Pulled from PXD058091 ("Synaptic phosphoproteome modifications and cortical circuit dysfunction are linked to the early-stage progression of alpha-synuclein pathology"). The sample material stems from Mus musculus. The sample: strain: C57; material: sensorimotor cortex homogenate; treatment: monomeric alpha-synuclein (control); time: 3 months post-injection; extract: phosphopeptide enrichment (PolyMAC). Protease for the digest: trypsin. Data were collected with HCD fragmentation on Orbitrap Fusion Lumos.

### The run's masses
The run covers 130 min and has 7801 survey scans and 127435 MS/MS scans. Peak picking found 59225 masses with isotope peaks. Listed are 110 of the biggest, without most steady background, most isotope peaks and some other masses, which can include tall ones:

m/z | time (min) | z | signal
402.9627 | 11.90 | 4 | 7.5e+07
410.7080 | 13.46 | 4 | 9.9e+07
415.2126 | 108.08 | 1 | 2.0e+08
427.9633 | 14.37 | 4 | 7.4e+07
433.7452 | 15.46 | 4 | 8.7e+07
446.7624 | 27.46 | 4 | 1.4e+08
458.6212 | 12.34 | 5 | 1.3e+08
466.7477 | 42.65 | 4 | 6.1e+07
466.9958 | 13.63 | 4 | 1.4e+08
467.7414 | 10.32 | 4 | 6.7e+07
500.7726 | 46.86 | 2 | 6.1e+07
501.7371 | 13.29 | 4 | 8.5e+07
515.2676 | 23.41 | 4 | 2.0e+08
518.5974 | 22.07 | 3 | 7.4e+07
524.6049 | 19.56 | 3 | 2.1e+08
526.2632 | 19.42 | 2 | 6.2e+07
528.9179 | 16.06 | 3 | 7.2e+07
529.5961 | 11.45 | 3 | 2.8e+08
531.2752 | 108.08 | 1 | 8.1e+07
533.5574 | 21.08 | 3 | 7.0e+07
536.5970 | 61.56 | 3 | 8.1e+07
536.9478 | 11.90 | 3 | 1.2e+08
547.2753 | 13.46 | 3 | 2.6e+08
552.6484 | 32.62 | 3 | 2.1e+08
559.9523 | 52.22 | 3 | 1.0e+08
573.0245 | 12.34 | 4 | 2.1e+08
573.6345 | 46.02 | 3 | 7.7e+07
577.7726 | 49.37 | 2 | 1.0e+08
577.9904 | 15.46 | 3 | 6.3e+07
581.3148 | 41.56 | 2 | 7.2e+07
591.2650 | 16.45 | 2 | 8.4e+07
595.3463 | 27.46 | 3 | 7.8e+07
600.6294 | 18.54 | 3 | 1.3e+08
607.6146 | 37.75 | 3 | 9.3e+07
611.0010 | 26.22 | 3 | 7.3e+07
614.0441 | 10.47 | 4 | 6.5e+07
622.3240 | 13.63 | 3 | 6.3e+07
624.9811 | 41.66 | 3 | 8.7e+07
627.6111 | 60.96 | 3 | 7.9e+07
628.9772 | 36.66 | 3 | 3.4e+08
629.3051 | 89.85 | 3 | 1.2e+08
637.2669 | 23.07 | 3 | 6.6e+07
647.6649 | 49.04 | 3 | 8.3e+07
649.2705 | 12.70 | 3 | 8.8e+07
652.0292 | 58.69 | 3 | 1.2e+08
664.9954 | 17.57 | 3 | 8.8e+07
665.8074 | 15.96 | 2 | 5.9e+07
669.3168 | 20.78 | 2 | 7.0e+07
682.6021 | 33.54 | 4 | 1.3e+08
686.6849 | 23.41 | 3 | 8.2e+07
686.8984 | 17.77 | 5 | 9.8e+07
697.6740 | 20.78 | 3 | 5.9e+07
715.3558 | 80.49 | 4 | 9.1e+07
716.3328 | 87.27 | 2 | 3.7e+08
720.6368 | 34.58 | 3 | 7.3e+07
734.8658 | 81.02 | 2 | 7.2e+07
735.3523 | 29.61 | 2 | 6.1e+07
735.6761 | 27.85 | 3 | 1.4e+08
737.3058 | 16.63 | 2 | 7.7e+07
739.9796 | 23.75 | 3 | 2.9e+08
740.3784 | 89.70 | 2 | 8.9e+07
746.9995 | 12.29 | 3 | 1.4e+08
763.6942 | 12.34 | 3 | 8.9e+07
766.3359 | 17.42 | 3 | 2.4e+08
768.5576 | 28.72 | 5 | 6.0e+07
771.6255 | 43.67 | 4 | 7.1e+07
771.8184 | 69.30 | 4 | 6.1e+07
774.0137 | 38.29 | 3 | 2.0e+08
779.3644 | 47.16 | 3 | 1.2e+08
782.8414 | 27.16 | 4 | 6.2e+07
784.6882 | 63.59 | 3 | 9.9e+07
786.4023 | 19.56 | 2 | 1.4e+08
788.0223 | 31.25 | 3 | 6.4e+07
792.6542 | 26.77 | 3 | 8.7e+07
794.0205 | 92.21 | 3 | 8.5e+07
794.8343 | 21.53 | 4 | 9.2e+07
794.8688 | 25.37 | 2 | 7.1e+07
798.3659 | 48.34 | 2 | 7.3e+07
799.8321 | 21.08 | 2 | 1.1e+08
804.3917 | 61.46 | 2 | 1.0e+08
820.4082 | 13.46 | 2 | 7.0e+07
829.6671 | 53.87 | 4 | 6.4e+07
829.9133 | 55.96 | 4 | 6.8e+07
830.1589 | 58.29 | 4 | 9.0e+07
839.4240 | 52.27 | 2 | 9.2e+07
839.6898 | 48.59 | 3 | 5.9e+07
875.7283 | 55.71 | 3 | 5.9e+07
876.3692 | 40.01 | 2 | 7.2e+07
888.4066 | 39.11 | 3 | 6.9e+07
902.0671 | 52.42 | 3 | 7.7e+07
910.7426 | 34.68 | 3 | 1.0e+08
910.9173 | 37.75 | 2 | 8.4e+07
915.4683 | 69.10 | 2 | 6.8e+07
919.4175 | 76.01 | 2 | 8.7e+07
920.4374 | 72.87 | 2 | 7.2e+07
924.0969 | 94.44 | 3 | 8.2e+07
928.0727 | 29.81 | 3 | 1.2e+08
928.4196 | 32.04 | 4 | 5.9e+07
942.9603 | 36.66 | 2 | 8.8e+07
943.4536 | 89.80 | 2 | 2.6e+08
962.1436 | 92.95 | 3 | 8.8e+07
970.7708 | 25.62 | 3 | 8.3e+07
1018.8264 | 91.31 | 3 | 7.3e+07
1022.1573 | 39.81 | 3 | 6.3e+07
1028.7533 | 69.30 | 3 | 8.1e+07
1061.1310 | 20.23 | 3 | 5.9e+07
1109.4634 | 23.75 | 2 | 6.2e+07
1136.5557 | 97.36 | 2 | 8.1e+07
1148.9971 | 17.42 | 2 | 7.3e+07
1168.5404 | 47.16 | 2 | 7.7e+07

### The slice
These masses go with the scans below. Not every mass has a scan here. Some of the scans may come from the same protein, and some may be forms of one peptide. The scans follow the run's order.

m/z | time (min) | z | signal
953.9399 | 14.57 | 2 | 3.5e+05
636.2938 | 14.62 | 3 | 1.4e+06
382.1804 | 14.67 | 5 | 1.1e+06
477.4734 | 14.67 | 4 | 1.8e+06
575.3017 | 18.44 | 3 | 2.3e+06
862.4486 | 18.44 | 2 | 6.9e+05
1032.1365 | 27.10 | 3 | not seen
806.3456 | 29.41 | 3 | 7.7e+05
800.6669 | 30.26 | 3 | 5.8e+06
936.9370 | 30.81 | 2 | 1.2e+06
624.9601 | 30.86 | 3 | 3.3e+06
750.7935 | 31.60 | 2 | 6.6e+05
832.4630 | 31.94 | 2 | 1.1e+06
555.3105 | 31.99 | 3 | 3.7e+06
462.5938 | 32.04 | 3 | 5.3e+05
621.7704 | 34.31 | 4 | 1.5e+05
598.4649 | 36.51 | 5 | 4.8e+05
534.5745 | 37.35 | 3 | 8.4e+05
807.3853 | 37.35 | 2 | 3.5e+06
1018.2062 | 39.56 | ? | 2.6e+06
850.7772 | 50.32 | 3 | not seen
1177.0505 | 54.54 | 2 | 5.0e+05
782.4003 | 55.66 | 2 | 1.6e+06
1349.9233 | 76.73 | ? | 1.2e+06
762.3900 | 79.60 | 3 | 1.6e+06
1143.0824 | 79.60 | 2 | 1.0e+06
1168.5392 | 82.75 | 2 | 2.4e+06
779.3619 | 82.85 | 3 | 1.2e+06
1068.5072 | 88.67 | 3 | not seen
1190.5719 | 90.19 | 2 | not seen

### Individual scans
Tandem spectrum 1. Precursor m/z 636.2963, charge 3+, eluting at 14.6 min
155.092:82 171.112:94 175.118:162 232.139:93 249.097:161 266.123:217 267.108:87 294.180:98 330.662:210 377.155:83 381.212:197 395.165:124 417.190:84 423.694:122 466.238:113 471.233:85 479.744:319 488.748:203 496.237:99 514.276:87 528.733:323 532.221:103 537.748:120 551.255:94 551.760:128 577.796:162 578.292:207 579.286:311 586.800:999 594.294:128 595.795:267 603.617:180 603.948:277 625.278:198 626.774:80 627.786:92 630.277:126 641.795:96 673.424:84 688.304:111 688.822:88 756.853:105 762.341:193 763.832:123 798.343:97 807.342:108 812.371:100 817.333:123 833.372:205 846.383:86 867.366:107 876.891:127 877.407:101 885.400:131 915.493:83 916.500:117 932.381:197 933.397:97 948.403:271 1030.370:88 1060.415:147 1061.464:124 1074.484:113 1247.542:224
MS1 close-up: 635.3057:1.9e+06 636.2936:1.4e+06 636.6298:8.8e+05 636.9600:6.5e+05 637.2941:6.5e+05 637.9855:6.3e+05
Ion assignments: {"y2 +FK": 294.180, "y3 +S": 381.212, "y4 +D": 496.237, "y5 +E": 625.278, "y6 +H": 762.341, "y7 +A": 833.372, "y7(2+)": 417.190, "y8 +D": 948.403, "y11 +GEI": 1247.542, "y13(2+) +HK": 756.853, "y15(2+) +QE": 885.400, "b2 +HQ": 266.123, "b3 +E": 395.165, "b4 +H": 532.221, "b5(2+) +K": 330.662, "b7 +GE": 846.383, "b7(2+)": 423.694, "b9 +ID": 1074.484, "b9(2+)": 537.748, "b11(2+) +AH": 641.795, "b13(2+) +ED": 763.832, "b14(2+) +S": 807.342, "y14-H2O(2+)": 812.371, "y15-NH3(2+)": 876.891, "b2-NH3": 249.097, "b3-H2O": 377.155, "b8-H2O(2+)": 471.233, "b14-H2O(2+)": 798.343, "p-H2O(3+)": 630.277}
Suggested sequence: HQEHKGEIDAHEDSFK, probability 0.99
Protein: Spectrin alpha chain, non-erythrocytic 1 (Sptan1, P16546)

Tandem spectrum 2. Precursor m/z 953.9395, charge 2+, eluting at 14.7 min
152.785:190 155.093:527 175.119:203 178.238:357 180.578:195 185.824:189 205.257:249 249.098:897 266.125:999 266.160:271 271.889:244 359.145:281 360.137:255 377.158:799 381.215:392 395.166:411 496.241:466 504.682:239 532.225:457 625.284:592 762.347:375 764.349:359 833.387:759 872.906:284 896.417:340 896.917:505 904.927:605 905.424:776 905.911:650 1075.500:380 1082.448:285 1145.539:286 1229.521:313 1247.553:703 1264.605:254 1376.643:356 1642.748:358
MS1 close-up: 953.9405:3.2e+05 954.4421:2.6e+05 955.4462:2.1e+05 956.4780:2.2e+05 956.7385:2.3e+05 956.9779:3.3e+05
Same neutral mass as scan 1, at another charge and at about the same time. The peaks in common include scan 1's b3, b4, y3, y4, y5, y6, y7 and y11.
Ion assignments: {"y3 +SFK": 381.215, "y4 +D": 496.241, "y5 +E": 625.284, "y6 +H": 762.347, "y7 +A": 833.387, "y11": 1247.553, "b2 +HQ": 266.125, "b3 +E": 395.166, "b4 +H": 532.225, "b10": 1145.539, "b2-NH3": 249.098, "b3-H2O": 377.158, "b11-H2O": 1264.605, "internal HK": 266.160}
Suggested sequence: HQEHKGEIDAHEDSFK, probability 0.99
Protein: Spectrin alpha chain, non-erythrocytic 1 (Sptan1, P16546)

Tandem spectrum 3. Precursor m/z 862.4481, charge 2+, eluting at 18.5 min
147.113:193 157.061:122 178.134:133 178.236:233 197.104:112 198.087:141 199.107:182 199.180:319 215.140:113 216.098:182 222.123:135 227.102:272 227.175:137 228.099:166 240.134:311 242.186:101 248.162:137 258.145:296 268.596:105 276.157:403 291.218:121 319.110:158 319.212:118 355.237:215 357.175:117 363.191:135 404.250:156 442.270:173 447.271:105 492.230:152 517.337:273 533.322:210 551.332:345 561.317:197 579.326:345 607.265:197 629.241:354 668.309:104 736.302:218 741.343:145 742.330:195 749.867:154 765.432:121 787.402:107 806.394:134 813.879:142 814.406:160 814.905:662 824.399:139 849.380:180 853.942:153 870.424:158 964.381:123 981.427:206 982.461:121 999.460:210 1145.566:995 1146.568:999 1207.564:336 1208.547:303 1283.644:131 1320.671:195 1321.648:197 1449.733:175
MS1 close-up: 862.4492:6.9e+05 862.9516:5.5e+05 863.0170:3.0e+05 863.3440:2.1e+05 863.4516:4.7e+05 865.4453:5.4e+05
Ion assignments: {"y1 +K": 147.113, "y2 +E": 276.157, "y3 +K": 404.250, "y4 +L": 517.337, "y10": 1145.566, "b2 +LI": 227.175, "b3 +Q": 355.237, "b4 +S": 442.270, "b5 +H": 579.326, "b11": 1207.564, "y2-H2O": 258.145, "b5-H2O": 561.317, "b7-H2O": 787.402, "a2": 199.180, "a5": 551.332, "p-NH3(2+)": 853.942, "internal PESAED": 629.241, "y10 iso1": 1146.568}
Suggested sequence: LIQSHPESAEDLKEK, probability 0.99
Protein: Spectrin alpha chain, non-erythrocytic 1 (Sptan1, P16546)

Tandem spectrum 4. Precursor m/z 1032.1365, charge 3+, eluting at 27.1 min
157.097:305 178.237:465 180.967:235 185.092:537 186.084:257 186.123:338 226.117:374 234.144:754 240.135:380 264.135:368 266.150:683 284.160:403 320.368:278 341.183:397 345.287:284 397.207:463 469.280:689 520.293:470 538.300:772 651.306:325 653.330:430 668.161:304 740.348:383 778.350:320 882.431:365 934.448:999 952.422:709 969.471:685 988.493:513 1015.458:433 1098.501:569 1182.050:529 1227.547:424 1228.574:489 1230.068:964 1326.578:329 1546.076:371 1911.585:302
Ion assignments: {"y2 +SK": 234.144, "y3 +Y": 397.207, "y7": 653.330, "y8 +S": 740.348, "y10 +AA": 882.431, "y11 +S": 969.471, "y12 +E": 1098.501, "y13 +E": 1227.547, "y26(2+)": 1230.068, "b2 +SP": 185.092, "b3 +V": 284.160, "b4 +G": 341.183, "b5 +K": 469.280, "b19(2+)": 934.448, "y4-NH3(2+)": 226.117, "y11-NH3": 952.422, "b3-H2O": 266.150, "b6-H3PO4": 538.300, "a2": 157.097, "internal GK": 186.123}
Suggested sequence: SPVGKS[+79.9663]PPATGSAYGSSQKEESAASGGAAYSK, probability 0.85 / something else, probability 0.15
Protein: Thyroid hormone receptor-associated protein 3 (Thrap3, Q569Z6)

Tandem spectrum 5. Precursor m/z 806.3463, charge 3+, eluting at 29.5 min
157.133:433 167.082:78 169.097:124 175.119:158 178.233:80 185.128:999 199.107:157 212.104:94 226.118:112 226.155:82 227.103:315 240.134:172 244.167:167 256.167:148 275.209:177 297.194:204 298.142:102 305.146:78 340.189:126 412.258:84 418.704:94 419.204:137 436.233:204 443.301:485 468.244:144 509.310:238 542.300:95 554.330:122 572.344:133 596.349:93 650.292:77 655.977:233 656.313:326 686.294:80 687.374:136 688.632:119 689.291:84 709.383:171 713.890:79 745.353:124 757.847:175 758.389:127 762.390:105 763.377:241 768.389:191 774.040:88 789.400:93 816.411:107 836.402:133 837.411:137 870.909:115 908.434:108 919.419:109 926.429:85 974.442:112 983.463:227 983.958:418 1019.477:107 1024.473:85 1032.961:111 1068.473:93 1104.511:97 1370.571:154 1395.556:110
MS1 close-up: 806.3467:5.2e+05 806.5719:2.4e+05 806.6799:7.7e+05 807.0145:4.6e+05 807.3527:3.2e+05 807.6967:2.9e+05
Ion assignments: {"y2 +KK": 275.209, "y4 +PA": 443.301, "y5 +E": 572.344, "y6 +D": 687.374, "y7 +E": 816.411, "b2 +IA": 185.128, "b3 +A": 256.167, "y5-H2O": 554.330, "a2": 157.133, "internal AAP": 240.134, "internal PAK": 297.194, "internal APE": 298.142, "internal PEL": 340.189, "internal PELQ": 468.244}
Suggested sequence: IAAPELQKGDS[+79.9663]DS[+79.9663]EEDEPAKK, probability 0.90
Protein: Papillary Renal Cell carcinoma (Translocation-associated) (Prcc, Q9EQC8)

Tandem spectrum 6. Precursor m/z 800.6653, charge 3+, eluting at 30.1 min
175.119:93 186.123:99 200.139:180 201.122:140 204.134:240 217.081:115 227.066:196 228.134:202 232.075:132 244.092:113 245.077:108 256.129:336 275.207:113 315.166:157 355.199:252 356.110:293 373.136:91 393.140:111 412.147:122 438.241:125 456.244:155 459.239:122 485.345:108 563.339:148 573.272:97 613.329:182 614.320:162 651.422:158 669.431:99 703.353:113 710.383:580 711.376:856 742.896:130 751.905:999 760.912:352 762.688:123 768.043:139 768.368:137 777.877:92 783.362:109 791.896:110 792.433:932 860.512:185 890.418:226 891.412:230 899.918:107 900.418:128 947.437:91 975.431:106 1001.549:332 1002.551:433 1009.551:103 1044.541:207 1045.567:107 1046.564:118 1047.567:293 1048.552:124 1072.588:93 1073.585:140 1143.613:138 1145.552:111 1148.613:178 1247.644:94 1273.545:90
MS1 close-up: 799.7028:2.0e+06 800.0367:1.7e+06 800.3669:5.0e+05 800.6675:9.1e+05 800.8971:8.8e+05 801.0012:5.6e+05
Ion assignments: {"y2 +KK": 275.207, "y4 +PI": 485.345, "y13(2+)": 783.362, "y15(2+) +ES": 891.412, "b2 +QD": 244.092, "b3 +E": 373.136, "y6-H3PO4": 651.422, "y9-H3PO4": 1009.551, "y14-H3PO4(2+)": 777.877, "y16-H3PO4(2+)": 899.918, "b2-NH3": 227.066, "b3-NH3": 356.110, "y16-H3PO4(2+) iso1": 900.418}
Suggested sequence: QDEMDESDDDLDDKPS[+79.9663]PIKK, probability 0.50 / QDEMDES[+79.9663]DDDLDDKPSPIKK, probability 0.35
Protein: Arf-GAP with SH3 domain, ANK repeat and PH domain-containing protein 1 (Asap1, Q9QWY8)

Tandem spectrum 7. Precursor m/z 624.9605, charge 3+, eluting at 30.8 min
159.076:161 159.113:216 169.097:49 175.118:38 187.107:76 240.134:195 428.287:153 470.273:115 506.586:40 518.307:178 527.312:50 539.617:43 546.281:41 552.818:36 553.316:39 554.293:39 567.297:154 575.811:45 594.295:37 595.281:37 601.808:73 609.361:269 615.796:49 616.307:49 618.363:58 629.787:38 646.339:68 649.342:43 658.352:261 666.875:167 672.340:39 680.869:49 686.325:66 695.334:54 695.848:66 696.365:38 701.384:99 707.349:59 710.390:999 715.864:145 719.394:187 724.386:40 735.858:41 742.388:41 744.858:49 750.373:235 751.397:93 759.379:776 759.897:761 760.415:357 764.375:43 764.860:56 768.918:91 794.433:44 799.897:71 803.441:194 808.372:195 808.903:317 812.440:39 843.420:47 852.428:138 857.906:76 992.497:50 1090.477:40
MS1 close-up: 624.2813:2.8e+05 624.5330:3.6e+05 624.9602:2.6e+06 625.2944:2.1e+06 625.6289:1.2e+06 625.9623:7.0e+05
Ion assignments: {"y4": 428.287, "y5 +S[+79.9663]": 595.281, "y6 +R": 751.397, "y9(2+) +PRE": 567.297, "y11(2+) +LS[+79.9663]": 707.349, "y12(2+) +D": 764.860, "y13(2+) +S": 808.372, "y14(2+) +V": 857.906, "b2 +AS": 159.076, "y9-H3PO4(2+)": 518.307, "y10-H3PO4(2+)": 601.808, "y11-H3PO4(2+)": 658.352, "y12-H3PO4(2+)": 715.864, "y13-H3PO4(2+)": 759.379, "y14-H3PO4(2+)": 808.903, "y15-H3PO4(2+)": 852.428, "b3-H2O": 240.134}
Suggested sequence: ASVSDLS[+79.9663]PRERS[+79.9663]PALK, probability 0.99
Protein: Thyroid hormone receptor-associated protein 3 (Thrap3, Q569Z6)

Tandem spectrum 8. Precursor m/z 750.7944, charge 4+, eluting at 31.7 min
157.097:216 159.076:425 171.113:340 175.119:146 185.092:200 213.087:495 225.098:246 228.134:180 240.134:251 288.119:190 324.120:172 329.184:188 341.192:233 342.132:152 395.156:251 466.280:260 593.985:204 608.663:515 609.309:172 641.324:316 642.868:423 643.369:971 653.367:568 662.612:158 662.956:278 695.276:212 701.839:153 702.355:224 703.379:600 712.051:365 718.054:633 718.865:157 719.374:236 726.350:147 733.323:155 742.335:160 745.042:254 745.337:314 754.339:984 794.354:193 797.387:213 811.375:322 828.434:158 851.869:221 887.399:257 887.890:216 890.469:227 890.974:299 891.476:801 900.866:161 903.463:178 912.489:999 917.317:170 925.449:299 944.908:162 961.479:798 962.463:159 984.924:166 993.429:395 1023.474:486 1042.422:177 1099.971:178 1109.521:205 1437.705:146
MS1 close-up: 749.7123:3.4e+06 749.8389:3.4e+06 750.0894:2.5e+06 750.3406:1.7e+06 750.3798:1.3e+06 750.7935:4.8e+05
Ion assignments: {"y1 +R": 175.119, "y3 +KY": 466.280, "y6 +SED": 797.387, "y8 +PE": 1023.474, "y15(2+)": 900.866, "y18(2+) +PDA": 1042.422, "y18(3+)": 695.276, "b2 +GL": 171.113, "b9": 917.317, "y14-H3PO4(2+)": 794.354, "y15-H3PO4(2+)": 851.869, "y16-H3PO4(2+)": 887.399, "y17-H3PO4(2+)": 944.908, "y18-H3PO4(2+)": 993.429}
Suggested sequence: GLN[+0.9840]GC[+57.0215]DSPDPDADDS[+79.9663]VGHSPESEDKYR, probability 0.80 / GLNGC[+57.0215]DSPDPDADDS[+79.9663]VGHSPESEDKYR at M+1, probability 0.05 / something else, probability 0.15
Protein: Myocyte-specific enhancer factor 2C (Mef2c, Q8CFN5)

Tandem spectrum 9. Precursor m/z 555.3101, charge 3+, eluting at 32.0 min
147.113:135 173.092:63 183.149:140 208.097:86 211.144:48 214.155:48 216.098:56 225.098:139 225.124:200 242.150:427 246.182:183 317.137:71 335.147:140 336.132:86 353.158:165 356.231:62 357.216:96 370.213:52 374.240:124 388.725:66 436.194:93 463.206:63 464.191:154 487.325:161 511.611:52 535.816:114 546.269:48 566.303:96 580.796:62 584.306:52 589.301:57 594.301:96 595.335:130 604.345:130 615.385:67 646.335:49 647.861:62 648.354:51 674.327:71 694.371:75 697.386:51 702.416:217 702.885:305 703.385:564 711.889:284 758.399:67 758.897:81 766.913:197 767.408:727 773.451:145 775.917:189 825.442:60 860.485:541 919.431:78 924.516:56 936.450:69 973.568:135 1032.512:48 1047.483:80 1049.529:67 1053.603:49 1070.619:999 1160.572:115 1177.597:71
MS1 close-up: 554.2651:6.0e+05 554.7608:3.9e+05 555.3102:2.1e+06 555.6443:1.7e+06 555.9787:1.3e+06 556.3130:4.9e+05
Ion assignments: {"y1 +K": 147.113, "y2 +V": 246.182, "y3 +Q": 374.240, "y4 +I": 487.325, "y5 +Q": 615.385, "y6 +S": 702.416, "y7 +A": 773.451, "y8 +S": 860.485, "y9 +L": 973.568, "y10 +P": 1070.619, "y10(2+)": 535.816, "y11(2+) +H": 604.345, "y12(2+) +S": 647.861, "y13(2+) +Q": 711.889, "y14(2+) +Q": 775.917, "b2 +LQ": 242.150, "b3 +Q": 370.213, "b5 +SH": 594.301, "b10": 1049.529, "b11 +Q": 1177.597, "b11(2+)": 589.301, "y3-H2O": 356.231, "y3-NH3": 357.216, "y10-NH3": 1053.603, "y11-H2O(2+)": 595.335, "y13-H2O(2+)": 702.885, "y14-H2O(2+)": 766.913, "y14-NH3(2+)": 767.408, "b2-NH3": 225.124, "b6-NH3": 674.327, "b10-NH3": 1032.512, "b11-NH3": 1160.572, "b11-NH3(2+)": 580.796, "a2": 214.155, "a5": 566.303, "internal PL-CO": 183.149, "internal PL": 211.144, "internal QS": 216.098, "internal SH": 225.098, "internal QSH-H2O": 335.147, "internal QSH": 353.158, "internal PLSASQ": 584.306}
Suggested sequence: LQQSHPLSASQIQVK, probability 0.99
Protein: Spectrin alpha chain, non-erythrocytic 1 (Sptan1, P16546)

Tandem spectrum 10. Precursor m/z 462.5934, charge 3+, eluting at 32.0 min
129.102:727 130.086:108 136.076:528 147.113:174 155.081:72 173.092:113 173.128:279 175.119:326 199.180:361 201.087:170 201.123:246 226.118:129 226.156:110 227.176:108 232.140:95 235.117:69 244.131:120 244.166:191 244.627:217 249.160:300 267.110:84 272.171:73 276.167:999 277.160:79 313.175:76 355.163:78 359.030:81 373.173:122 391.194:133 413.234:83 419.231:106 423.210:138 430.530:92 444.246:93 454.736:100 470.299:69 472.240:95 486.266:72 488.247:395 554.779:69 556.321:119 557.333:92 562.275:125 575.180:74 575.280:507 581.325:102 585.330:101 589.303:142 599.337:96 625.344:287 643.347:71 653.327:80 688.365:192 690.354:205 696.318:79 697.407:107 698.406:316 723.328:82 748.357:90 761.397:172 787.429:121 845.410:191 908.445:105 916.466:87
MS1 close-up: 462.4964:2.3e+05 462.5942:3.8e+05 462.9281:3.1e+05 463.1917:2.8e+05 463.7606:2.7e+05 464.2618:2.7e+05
Ion assignments: {"y1 +R": 175.119, "y2 +T": 276.167, "y3 +D": 391.194, "y4 +P": 488.247, "y4(2+)": 244.627, "y5 +S": 575.280, "y6 +I": 688.365, "y7 +V": 787.429, "y8 +E": 916.466, "b2 +LI": 227.176, "b4 +DK": 470.299, "b5 +E": 599.337, "b6 +V": 698.406, "b5-H2O": 581.325, "a2": 199.180, "internal DKE-H2O": 355.163, "internal DKE": 373.173, "internal DKEV": 472.240}
Suggested sequence: LIDKEVISPDTR, probability 0.99
Protein: NADH-cytochrome b5 reductase 3 (Cyb5r3, Q9DCN2)

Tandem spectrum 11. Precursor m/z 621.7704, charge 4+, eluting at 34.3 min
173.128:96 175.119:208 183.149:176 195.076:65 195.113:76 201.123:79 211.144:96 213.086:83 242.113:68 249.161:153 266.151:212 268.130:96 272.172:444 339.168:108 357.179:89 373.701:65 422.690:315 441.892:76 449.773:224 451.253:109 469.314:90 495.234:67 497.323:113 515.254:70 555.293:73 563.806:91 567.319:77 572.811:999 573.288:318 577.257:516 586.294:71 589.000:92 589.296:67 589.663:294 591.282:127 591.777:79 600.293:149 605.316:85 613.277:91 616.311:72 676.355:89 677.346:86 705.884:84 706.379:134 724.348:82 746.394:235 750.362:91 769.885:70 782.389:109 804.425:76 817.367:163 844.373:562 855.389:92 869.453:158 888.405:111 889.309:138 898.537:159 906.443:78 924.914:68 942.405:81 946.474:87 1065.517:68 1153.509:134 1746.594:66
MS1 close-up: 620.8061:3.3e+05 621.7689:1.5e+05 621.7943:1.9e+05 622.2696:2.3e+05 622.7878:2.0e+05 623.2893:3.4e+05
Ion assignments: {"y1 +R": 175.119, "y2 +P": 272.172, "y8": 942.405, "y10 +PN": 1153.509, "y10(2+)": 577.257, "b7": 889.309}
Suggested sequence: KY[+79.9663]SNSDNVETIPNSGHMEEPR, probability 0.70 / KYSNS[+79.9663]DNVETIPNSGHMEEPR, probability 0.10 / KYS[+79.9663]NSDNVETIPNSGHMEEPR, probability 0.10
Protein: Metabotropic glycine receptor (Gpr158, Q8C419)

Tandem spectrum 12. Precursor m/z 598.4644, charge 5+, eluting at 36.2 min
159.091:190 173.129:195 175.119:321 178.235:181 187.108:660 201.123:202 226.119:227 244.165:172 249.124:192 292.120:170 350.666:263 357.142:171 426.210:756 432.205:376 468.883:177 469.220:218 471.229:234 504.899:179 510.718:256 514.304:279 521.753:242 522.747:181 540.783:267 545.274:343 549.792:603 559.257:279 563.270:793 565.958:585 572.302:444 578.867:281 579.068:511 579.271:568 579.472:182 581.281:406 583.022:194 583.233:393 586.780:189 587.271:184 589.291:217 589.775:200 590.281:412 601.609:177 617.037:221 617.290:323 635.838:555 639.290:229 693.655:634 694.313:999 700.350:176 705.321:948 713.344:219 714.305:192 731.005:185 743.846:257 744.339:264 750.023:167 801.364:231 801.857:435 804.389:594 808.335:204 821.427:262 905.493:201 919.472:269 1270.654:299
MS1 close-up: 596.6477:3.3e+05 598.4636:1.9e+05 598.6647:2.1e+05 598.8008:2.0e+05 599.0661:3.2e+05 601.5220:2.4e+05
Ion assignments: {"y1 +R": 175.119, "y3 +PC[+57.0215]": 432.205, "y5 +C[+57.0215]L": 705.321, "y6 +V": 804.389, "y7(2+) +H": 471.229, "y8(2+) +T": 521.753, "y11(2+) +SEE": 694.313, "y12(2+) +V": 743.846, "y13(2+) +D": 801.364, "b4": 426.210, "b5 +H": 563.270, "b6(2+) +H": 350.666, "p-H3PO4(5+)": 578.867, "p-H3PO4(5+) iso1": 579.068, "p-H3PO4(5+) iso2": 579.271, "p-H3PO4(5+) iso3": 579.472}
Suggested sequence: RGPDHHFS[+79.9663]GSTKDVSEETHVC[+57.0215]LPC[+57.0215]R, probability 0.55 / RGPDHHFSGS[+79.9663]TKDVSEETHVC[+57.0215]LPC[+57.0215]R, probability 0.30 / RGPDHHFSGST[+79.9663]KDVSEETHVC[+57.0215]LPC[+57.0215]R, probability 0.15
Protein: Metabotropic glycine receptor (Gpr158, Q8C419)

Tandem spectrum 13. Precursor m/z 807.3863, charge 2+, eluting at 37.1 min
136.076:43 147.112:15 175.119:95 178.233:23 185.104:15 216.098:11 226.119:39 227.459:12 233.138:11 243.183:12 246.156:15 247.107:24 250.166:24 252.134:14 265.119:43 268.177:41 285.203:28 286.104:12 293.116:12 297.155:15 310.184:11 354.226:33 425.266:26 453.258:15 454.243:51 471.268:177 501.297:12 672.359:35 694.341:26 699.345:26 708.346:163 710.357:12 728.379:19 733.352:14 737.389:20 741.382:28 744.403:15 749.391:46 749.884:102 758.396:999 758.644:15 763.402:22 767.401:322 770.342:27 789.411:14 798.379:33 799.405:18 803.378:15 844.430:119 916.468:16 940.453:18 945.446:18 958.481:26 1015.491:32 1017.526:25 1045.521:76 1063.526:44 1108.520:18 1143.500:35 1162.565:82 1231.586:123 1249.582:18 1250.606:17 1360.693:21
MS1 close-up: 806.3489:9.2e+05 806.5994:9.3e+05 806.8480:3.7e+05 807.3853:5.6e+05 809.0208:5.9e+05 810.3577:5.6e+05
Ion assignments: {"y1 +R": 175.119, "y2 +A": 246.156, "y4 +PQ": 471.268, "y7 +PFE": 844.430, "y8 +N": 958.481, "y9 +G": 1015.491, "y10 +F": 1162.565, "b2 +KR": 285.203, "b6": 770.342, "b9 +PFE": 1143.500, "y4-H2O": 453.258, "y4-NH3": 454.243, "y11-H3PO4": 1231.586, "y12-H3PO4(2+)": 694.341, "b2-NH3": 268.177, "b3-H3PO4": 354.226, "b4-H3PO4": 501.297, "b6-H3PO4": 672.359, "b9-H3PO4": 1045.521, "p-H3PO4(2+)": 758.396, "p-H2O(2+)": 798.379, "internal PQ": 226.119, "internal PQA": 297.155}
Suggested sequence: KRS[+79.9663]FGNPFEPQAR, probability 0.99
Protein: Calcium/calmodulin-dependent protein kinase kinase 1 (Camkk1, Q8VBY2)

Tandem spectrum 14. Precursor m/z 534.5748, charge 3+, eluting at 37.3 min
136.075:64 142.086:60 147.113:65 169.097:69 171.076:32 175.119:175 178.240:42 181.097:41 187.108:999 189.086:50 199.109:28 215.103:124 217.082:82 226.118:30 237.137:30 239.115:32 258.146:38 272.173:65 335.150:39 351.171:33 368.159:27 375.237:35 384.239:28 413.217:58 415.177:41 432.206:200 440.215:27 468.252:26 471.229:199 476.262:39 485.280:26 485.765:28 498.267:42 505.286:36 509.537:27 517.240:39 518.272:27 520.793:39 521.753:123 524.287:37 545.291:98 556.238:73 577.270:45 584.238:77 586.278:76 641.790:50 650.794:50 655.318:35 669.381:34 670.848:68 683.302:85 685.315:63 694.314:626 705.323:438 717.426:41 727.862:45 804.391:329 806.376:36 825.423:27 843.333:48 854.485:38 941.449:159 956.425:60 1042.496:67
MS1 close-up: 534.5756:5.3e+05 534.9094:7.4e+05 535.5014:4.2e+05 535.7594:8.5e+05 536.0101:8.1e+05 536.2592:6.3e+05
Ion assignments: {"y1 +R": 175.119, "y2 +C[+57.0215]": 335.150, "y3 +P": 432.206, "y4 +L": 545.291, "y5 +C[+57.0215]": 705.323, "y6 +V": 804.391, "y7 +H": 941.449, "y7(2+)": 471.229, "y8 +T": 1042.496, "y8(2+)": 521.753, "y9(2+) +E": 586.278, "y10(2+) +E": 650.794, "y11(2+) +S": 694.314, "b2 +DV": 215.103, "y3-NH3": 415.177, "y9-H2O(2+)": 577.270, "y10-H2O(2+)": 641.790, "y11-H2O(2+)": 685.315, "a2": 187.108, "internal SE-CO": 189.086, "internal SE": 217.082, "internal HV": 237.137, "internal TH": 239.115, "internal ETH": 368.159}
Suggested sequence: DVSEETHVC[+57.0215]LPC[+57.0215]R, probability 0.99
Protein: Metabotropic glycine receptor (Gpr158, Q8C419)

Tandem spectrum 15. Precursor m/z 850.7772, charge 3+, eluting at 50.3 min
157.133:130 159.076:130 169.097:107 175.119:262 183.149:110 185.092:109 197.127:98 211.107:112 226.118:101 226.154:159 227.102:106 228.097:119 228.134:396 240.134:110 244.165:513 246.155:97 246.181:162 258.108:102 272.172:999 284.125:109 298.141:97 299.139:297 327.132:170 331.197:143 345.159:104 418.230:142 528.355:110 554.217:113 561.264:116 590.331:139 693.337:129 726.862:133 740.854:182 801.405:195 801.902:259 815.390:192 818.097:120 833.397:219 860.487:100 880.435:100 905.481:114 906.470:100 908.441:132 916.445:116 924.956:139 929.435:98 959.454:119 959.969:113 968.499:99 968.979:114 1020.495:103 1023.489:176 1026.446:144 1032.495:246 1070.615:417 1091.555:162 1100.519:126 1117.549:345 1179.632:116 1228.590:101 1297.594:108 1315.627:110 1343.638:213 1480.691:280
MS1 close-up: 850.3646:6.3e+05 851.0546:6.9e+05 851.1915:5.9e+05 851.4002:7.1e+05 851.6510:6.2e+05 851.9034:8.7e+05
Compared with scan 9, the neutral mass is about 886.40 Da heavier. Shared peaks include that scan's y2, y8 and y10. Moved by the same mass, divided by the ion's charge: that scan's b5 to 1480.691 (b13 here), b11(2+) to 1032.495 (b19(2+) here).
Ion assignments: {"y2 +VK": 246.181, "y4(2+) +IQ": 244.165, "y8": 860.487, "y10 +PL": 1070.615, "b3 +ALC[+57.0215]": 345.159, "b12": 1343.638, "b13 +H": 1480.691, "b13(2+)": 740.854, "b17(2+)": 924.956, "b19(2+) +SQ": 1032.495, "b16-H2O(2+)": 880.435, "b17-NH3(2+)": 916.445, "b18-H2O(2+)": 959.454, "b18-NH3(2+)": 959.969, "b19-H2O(2+)": 1023.489, "a2": 157.133}
Suggested sequence: ALC[+57.0215]AEADRLQQSHPLSASQIQVK, probability 0.90
Protein: Spectrin alpha chain, non-erythrocytic 1 (Sptan1, P16546)

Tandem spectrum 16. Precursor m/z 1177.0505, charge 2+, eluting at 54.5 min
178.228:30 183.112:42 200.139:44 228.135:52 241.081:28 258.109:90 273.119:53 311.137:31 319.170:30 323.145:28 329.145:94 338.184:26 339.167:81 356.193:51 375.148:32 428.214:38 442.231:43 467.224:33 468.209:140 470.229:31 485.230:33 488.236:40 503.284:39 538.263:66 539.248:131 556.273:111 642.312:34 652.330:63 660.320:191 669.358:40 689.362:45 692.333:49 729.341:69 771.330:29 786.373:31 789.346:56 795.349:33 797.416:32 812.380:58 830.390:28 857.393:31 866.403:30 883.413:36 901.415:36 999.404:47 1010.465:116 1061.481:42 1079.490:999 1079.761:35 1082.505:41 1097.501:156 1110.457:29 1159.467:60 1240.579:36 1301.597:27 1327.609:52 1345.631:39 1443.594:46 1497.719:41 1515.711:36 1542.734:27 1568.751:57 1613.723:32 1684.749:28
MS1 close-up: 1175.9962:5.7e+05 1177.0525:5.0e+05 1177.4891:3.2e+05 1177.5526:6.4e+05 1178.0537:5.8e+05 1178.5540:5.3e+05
Ion assignments: {"y6": 660.320, "y9 +ATS[+79.9663]": 999.404, "y14": 1443.594, "y17 +AGI": 1684.749, "b2 +QV": 228.135, "b3 +Q": 356.193, "b5 +EA": 556.273, "b6 +I": 669.358, "b8 +AG": 797.416, "y6-H2O": 642.312, "y7-H3PO4": 729.341, "y8-H3PO4": 830.390, "y14-H3PO4": 1345.631, "b3-H2O": 338.184, "b3-NH3": 339.167, "b4-H2O": 467.224, "b4-NH3": 468.209, "b5-H2O": 538.263, "b5-NH3": 539.248, "b6-NH3": 652.330, "a2": 200.139, "internal QEA-H2O": 311.137, "internal QEA": 329.145, "internal VQEA": 428.214, "internal QEAI": 442.231}
Suggested sequence: QVQEAIAGISSAAQATS[+79.9663]PTDEAK, probability 0.98
Protein: Catenin alpha-2 (Ctnna2, Q61301)

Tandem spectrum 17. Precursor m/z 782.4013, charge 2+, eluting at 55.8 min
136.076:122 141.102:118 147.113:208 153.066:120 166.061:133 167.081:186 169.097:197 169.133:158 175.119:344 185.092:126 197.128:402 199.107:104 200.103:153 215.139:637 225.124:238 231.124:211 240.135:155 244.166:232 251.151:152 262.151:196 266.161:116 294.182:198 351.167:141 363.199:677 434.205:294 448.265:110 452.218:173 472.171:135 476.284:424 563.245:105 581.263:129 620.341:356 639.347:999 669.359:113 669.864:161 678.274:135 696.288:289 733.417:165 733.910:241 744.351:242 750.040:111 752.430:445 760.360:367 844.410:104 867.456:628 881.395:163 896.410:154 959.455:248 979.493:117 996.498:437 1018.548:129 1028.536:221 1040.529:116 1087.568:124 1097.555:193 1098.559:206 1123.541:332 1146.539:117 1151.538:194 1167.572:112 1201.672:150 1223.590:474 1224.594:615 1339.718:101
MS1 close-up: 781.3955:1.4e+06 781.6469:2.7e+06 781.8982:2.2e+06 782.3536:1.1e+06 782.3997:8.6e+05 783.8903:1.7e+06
Ion assignments: {"y1 +K": 147.113, "y2 +F": 294.182, "y9": 1018.548, "b2 +KH": 266.161, "y10-H3PO4": 1087.568, "y12-H3PO4(2+)": 669.359, "b4-H3PO4": 448.265, "p-H3PO4(2+)": 733.417, "y12-H3PO4(2+) iso1": 669.864}
Suggested sequence: KHIS[+79.9663]PVQALSEFK, probability 0.90
Protein: Catenin alpha-2 (Ctnna2, Q61301)

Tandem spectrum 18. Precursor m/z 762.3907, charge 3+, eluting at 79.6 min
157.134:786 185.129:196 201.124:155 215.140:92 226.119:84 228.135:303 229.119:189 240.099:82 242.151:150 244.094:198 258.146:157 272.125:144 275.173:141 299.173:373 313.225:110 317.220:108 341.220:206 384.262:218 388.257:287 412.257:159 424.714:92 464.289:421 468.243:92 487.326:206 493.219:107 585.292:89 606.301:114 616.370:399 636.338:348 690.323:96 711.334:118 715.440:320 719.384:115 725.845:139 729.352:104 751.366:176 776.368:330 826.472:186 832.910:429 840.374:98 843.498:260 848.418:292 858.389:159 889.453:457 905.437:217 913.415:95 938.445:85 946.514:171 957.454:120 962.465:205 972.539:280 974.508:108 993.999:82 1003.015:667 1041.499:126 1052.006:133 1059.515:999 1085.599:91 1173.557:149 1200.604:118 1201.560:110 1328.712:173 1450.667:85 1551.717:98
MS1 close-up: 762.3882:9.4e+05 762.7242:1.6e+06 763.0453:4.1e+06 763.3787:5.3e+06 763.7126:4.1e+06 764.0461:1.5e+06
Ion assignments: {"y2 +QK": 275.173, "y3 +L": 388.257, "y4 +V": 487.326, "y5 +E": 616.370, "y6 +V": 715.440, "y7 +Q": 843.498, "y8 +E": 972.539, "y12": 1328.712, "b3 +EAA": 272.125, "b7": 729.352, "b8 +E": 858.389, "b9 +V": 957.454, "y2-NH3": 258.146, "y7-NH3": 826.472, "b5-H2O": 468.243, "b7-H2O": 711.334, "b8-H2O": 840.374, "internal VGA": 228.135, "internal GAD": 244.094, "internal VLQ": 341.220}
Suggested sequence: EAALTNEEVGADLEQVEVLQK, probability 0.99
Protein: Spectrin alpha chain, non-erythrocytic 1 (Sptan1, P16546)

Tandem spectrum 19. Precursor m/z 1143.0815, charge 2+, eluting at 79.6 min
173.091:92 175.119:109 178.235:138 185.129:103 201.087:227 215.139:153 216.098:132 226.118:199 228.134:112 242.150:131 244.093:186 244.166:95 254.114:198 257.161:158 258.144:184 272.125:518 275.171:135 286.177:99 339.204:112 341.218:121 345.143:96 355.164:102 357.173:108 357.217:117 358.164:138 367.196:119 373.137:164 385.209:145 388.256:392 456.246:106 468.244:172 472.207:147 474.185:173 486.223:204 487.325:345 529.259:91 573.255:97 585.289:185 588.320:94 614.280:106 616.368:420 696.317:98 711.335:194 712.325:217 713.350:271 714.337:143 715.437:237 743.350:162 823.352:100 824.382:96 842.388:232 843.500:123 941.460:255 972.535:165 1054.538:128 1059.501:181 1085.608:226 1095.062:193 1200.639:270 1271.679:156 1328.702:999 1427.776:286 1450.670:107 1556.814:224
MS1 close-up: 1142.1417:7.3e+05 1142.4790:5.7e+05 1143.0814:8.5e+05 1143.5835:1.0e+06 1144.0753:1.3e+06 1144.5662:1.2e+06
Same neutral mass as scan 18, at another charge and at about the same time. Recurring here: scan 18's y2, y3, y4, y5, y6, y7, y8 and y12.
Ion assignments: {"y2 +QK": 275.171, "y3 +L": 388.256, "y4 +V": 487.325, "y5 +E": 616.368, "y6 +V": 715.437, "y7 +Q": 843.500, "y8 +E": 972.535, "y9 +L": 1085.608, "y10 +D": 1200.639, "y11 +A": 1271.679, "y12 +G": 1328.702, "y13 +V": 1427.776, "y14 +E": 1556.814, "b2 +EA": 201.087, "b3 +A": 272.125, "b4 +L": 385.209, "y2-H2O": 257.161, "y2-NH3": 258.144, "b3-H2O": 254.114, "b4-H2O": 367.196, "b5-H2O": 468.244, "b7-H2O": 711.335, "b7-NH3": 712.325, "a2": 173.091, "internal AL": 185.129, "internal LT": 215.139, "internal TN": 216.098, "internal QV": 228.134, "internal LQ": 242.150, "internal NE": 244.093, "internal ALT": 286.177, "internal VLQ": 341.218, "internal TNE": 345.143, "internal EEV": 358.164, "internal NEE": 373.137, "internal QVEV": 456.246, "internal NEEV": 472.207, "internal TNEE": 474.185, "internal DLEQ": 486.223}
Suggested sequence: EAALTNEEVGADLEQVEVLQK, probability 0.99
Protein: Spectrin alpha chain, non-erythrocytic 1 (Sptan1, P16546)

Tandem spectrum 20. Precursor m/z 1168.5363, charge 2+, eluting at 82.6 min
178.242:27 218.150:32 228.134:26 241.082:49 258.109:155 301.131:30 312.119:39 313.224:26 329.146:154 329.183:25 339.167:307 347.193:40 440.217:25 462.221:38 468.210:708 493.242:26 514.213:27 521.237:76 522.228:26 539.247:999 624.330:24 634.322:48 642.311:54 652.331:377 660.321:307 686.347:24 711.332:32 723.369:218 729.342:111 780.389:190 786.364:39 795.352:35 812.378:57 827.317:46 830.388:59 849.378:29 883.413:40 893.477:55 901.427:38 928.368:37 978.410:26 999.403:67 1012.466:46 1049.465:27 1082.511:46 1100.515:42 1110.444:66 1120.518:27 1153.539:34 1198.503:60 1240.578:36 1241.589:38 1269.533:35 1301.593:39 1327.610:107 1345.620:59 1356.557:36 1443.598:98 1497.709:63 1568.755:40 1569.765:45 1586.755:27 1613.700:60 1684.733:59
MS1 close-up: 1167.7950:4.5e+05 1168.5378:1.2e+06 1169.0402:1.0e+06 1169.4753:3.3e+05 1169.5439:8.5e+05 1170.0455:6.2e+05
Compared with scan 16, this peptide measures about 17.03 Da lighter. Recurring here: that scan's y6, y9, y14 and y17. Shifted by that mass: scan 16's b3 to 339.167, b5 to 539.247, b6 to 652.331, b8 to 780.389.
Ion assignments: {"y2 +AK": 218.150, "y3 +E": 347.193, "y4 +D": 462.221, "y6 +PT": 660.321, "y7 +S[+79.9663]": 827.317, "y8 +T": 928.368, "y9 +A": 999.403, "y11 +AQ": 1198.503, "y12 +A": 1269.533, "y13 +S": 1356.557, "y14 +S": 1443.598, "y16 +GI": 1613.700, "y17 +A": 1684.733, "b3 +[-17.0265]-QVQ": 339.167, "b4 +E": 468.210, "b5 +A": 539.247, "b6 +I": 652.331, "b7 +A": 723.369, "b8 +G": 780.389, "b9 +I": 893.477, "y3-H2O": 329.183, "y6-H2O": 642.311, "y7-H3PO4": 729.342, "y8-H3PO4": 830.388, "y9-H3PO4": 901.427, "y10-NH3": 1110.444, "y11-H3PO4": 1100.515, "y14-H3PO4": 1345.620, "y17-H3PO4": 1586.755, "b5-H2O": 521.237, "b6-H2O": 634.322, "a4": 440.217, "internal VQ": 228.134, "internal QE": 258.109, "internal QEA": 329.146, "internal PTDEA": 514.213}
Suggested sequence: [-17.0265]-QVQEAIAGISSAAQATS[+79.9663]PTDEAK, probability 0.99
Protein: Catenin alpha-2 (Ctnna2, Q61301)

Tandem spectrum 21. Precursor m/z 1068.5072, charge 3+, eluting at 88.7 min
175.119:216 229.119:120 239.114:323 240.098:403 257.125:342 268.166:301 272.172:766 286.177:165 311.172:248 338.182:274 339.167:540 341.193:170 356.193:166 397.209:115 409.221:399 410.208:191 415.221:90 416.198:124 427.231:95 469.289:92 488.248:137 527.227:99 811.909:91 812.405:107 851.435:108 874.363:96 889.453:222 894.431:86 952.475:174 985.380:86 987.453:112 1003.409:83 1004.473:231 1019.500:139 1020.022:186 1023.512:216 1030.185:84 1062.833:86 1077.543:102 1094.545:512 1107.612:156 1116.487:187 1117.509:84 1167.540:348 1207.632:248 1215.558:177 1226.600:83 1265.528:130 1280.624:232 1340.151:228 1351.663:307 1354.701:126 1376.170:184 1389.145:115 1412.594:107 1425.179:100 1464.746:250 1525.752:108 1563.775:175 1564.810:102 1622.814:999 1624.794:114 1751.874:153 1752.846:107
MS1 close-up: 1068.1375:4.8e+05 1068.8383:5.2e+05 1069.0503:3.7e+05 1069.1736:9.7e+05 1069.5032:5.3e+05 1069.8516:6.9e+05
Ion assignments: {"y1 +R": 175.119, "y2 +P": 272.172, "y9": 1265.528, "y23(2+)": 1389.145, "b2 +QQ": 257.125, "b3 +V": 356.193, "b4 +A": 427.231, "y3-H3PO4": 341.193, "y4-H3PO4": 469.289, "y7-H3PO4": 889.453, "y8-H3PO4": 1004.473, "y9-H3PO4": 1167.540, "y10-H3PO4": 1280.624, "y11-H3PO4": 1351.663, "y12-H3PO4": 1464.746, "y23-H3PO4(2+)": 1340.151, "b2-H2O": 239.114, "b2-NH3": 240.098, "b3-H2O": 338.182, "b3-NH3": 339.167, "b4-H2O": 409.221, "b4-NH3": 410.208, "b13-NH3": 1412.594, "p-NH3(3+)": 1062.833, "internal VAP": 268.166}
Suggested sequence: QQVAPMDDETGKELVLALYDYQEKS[+79.9663]PR, probability 0.99
Protein: Spectrin alpha chain, non-erythrocytic 1 (Sptan1, P16546)

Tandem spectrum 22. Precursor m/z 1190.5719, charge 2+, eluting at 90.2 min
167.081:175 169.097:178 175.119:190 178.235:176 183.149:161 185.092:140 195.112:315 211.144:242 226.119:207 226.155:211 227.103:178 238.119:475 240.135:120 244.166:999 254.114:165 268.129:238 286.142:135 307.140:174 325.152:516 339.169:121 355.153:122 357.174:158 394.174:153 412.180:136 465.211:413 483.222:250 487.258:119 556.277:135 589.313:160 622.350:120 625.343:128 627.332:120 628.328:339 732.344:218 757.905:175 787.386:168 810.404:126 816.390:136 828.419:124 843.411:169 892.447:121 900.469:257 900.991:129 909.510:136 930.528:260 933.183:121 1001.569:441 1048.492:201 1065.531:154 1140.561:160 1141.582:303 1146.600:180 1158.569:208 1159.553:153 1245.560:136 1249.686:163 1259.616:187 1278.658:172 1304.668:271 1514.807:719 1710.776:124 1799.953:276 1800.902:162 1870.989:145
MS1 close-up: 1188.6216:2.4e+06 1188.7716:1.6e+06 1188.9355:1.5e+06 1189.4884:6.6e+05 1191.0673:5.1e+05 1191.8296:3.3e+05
Ion assignments: {"y2 +PK": 244.166, "y8": 930.528, "y9 +A": 1001.569, "y12 +STD": 1304.668, "y14 +PL": 1514.807, "y14(2+)": 757.905, "y17 +PST": 1799.953, "y17(2+)": 900.469, "y18 +A": 1870.989, "y2-H2O": 226.155, "b3-H3PO4": 238.119, "b4-H3PO4": 325.152, "b5-H3PO4": 412.180, "b6-H3PO4": 483.222, "b12-H3PO4": 1065.531, "p-H3PO4(2+)": 1141.582, "internal APST": 357.174, "internal PEFL": 487.258}
Suggested sequence: S[+79.9663]APSSAPSTPLSTDAPEFLSIPK, probability 0.80 / something else, probability 0.20
Protein: Cytoplasmic phosphatidylinositol transfer protein 1 (Pitpnc1, Q8K4R4), if the peptide is right

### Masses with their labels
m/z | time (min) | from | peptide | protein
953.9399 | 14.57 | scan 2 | HQEHKGEIDAHEDSFK | Sptan1
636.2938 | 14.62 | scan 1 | HQEHKGEIDAHEDSFK | Sptan1
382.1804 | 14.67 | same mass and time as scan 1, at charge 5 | HQEHKGEIDAHEDSFK | Sptan1
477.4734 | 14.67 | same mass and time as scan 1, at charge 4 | HQEHKGEIDAHEDSFK | Sptan1
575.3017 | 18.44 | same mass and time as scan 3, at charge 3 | LIQSHPESAEDLKEK | Sptan1
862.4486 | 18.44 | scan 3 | LIQSHPESAEDLKEK | Sptan1
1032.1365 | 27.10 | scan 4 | SPVGKS[+79.9663]PPATGSAYGSSQKEESAASGGAAYSK | Thrap3
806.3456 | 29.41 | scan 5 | IAAPELQKGDS[+79.9663]DS[+79.9663]EEDEPAKK | Prcc
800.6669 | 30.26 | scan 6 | QDEMDESDDDLDDKPS[+79.9663]PIKK (site uncertain) | Asap1
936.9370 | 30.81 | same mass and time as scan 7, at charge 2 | ASVSDLS[+79.9663]PRERS[+79.9663]PALK | Thrap3
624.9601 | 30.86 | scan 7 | ASVSDLS[+79.9663]PRERS[+79.9663]PALK | Thrap3
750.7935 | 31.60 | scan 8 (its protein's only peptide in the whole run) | GLN[+0.9840]GC[+57.0215]DSPDPDADDS[+79.9663]VGHSPESEDKYR (uncertain) | Mef2c (rests on one peptide)
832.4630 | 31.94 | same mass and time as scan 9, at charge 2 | LQQSHPLSASQIQVK | Sptan1
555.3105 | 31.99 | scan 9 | LQQSHPLSASQIQVK | Sptan1
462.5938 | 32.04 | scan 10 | LIDKEVISPDTR | Cyb5r3
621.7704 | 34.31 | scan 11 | KY[+79.9663]SNSDNVETIPNSGHMEEPR (site uncertain) | Gpr158
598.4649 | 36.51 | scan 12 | RGPDHHFS[+79.9663]GSTKDVSEETHVC[+57.0215]LPC[+57.0215]R (site uncertain) | Gpr158
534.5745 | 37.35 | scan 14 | DVSEETHVC[+57.0215]LPC[+57.0215]R | Gpr158
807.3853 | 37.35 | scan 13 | KRS[+79.9663]FGNPFEPQAR | Camkk1
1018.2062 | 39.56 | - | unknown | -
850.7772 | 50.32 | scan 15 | ALC[+57.0215]AEADRLQQSHPLSASQIQVK | Sptan1
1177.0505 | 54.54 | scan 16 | QVQEAIAGISSAAQATS[+79.9663]PTDEAK | Ctnna2
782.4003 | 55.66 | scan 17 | KHIS[+79.9663]PVQALSEFK | Ctnna2
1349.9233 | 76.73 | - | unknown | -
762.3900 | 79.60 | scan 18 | EAALTNEEVGADLEQVEVLQK | Sptan1
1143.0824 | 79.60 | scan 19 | EAALTNEEVGADLEQVEVLQK | Sptan1
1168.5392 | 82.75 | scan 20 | [-17.0265]-QVQEAIAGISSAAQATS[+79.9663]PTDEAK | Ctnna2
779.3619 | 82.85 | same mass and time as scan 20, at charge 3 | [-17.0265]-QVQEAIAGISSAAQATS[+79.9663]PTDEAK | Ctnna2
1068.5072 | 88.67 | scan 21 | QQVAPMDDETGKELVLALYDYQEKS[+79.9663]PR | Sptan1
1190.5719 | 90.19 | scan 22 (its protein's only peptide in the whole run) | S[+79.9663]APSSAPSTPLSTDAPEFLSIPK (uncertain) | Pitpnc1, if the peptide is right (rests on one peptide)

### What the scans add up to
- Scans 1, 2, 3, 9, 15, 18, 19 and 21: 6 peptides of Spectrin alpha chain, non-erythrocytic 1 (Sptan1, P16546). These scans cover residues 313-335, 403-418, 958-984, 1111-1131 and 1299-1313 of its 2472 residues.
- Scans 4 and 7: 2 peptides of Thyroid hormone receptor-associated protein 3 (Thrap3, Q569Z6). These scans cover residues 237-252 and 315-346 of its 951 residues.
- Scans 11, 12 and 14: 3 peptides of Metabotropic glycine receptor (Gpr158, Q8C419). These scans cover residues 372-396 and 942-962 of its 1200 residues.
- Scans 16, 17 and 20: 2 peptides of Catenin alpha-2 (Ctnna2, Q61301). These scans cover residues 246-268 and 936-948 of its 953 residues.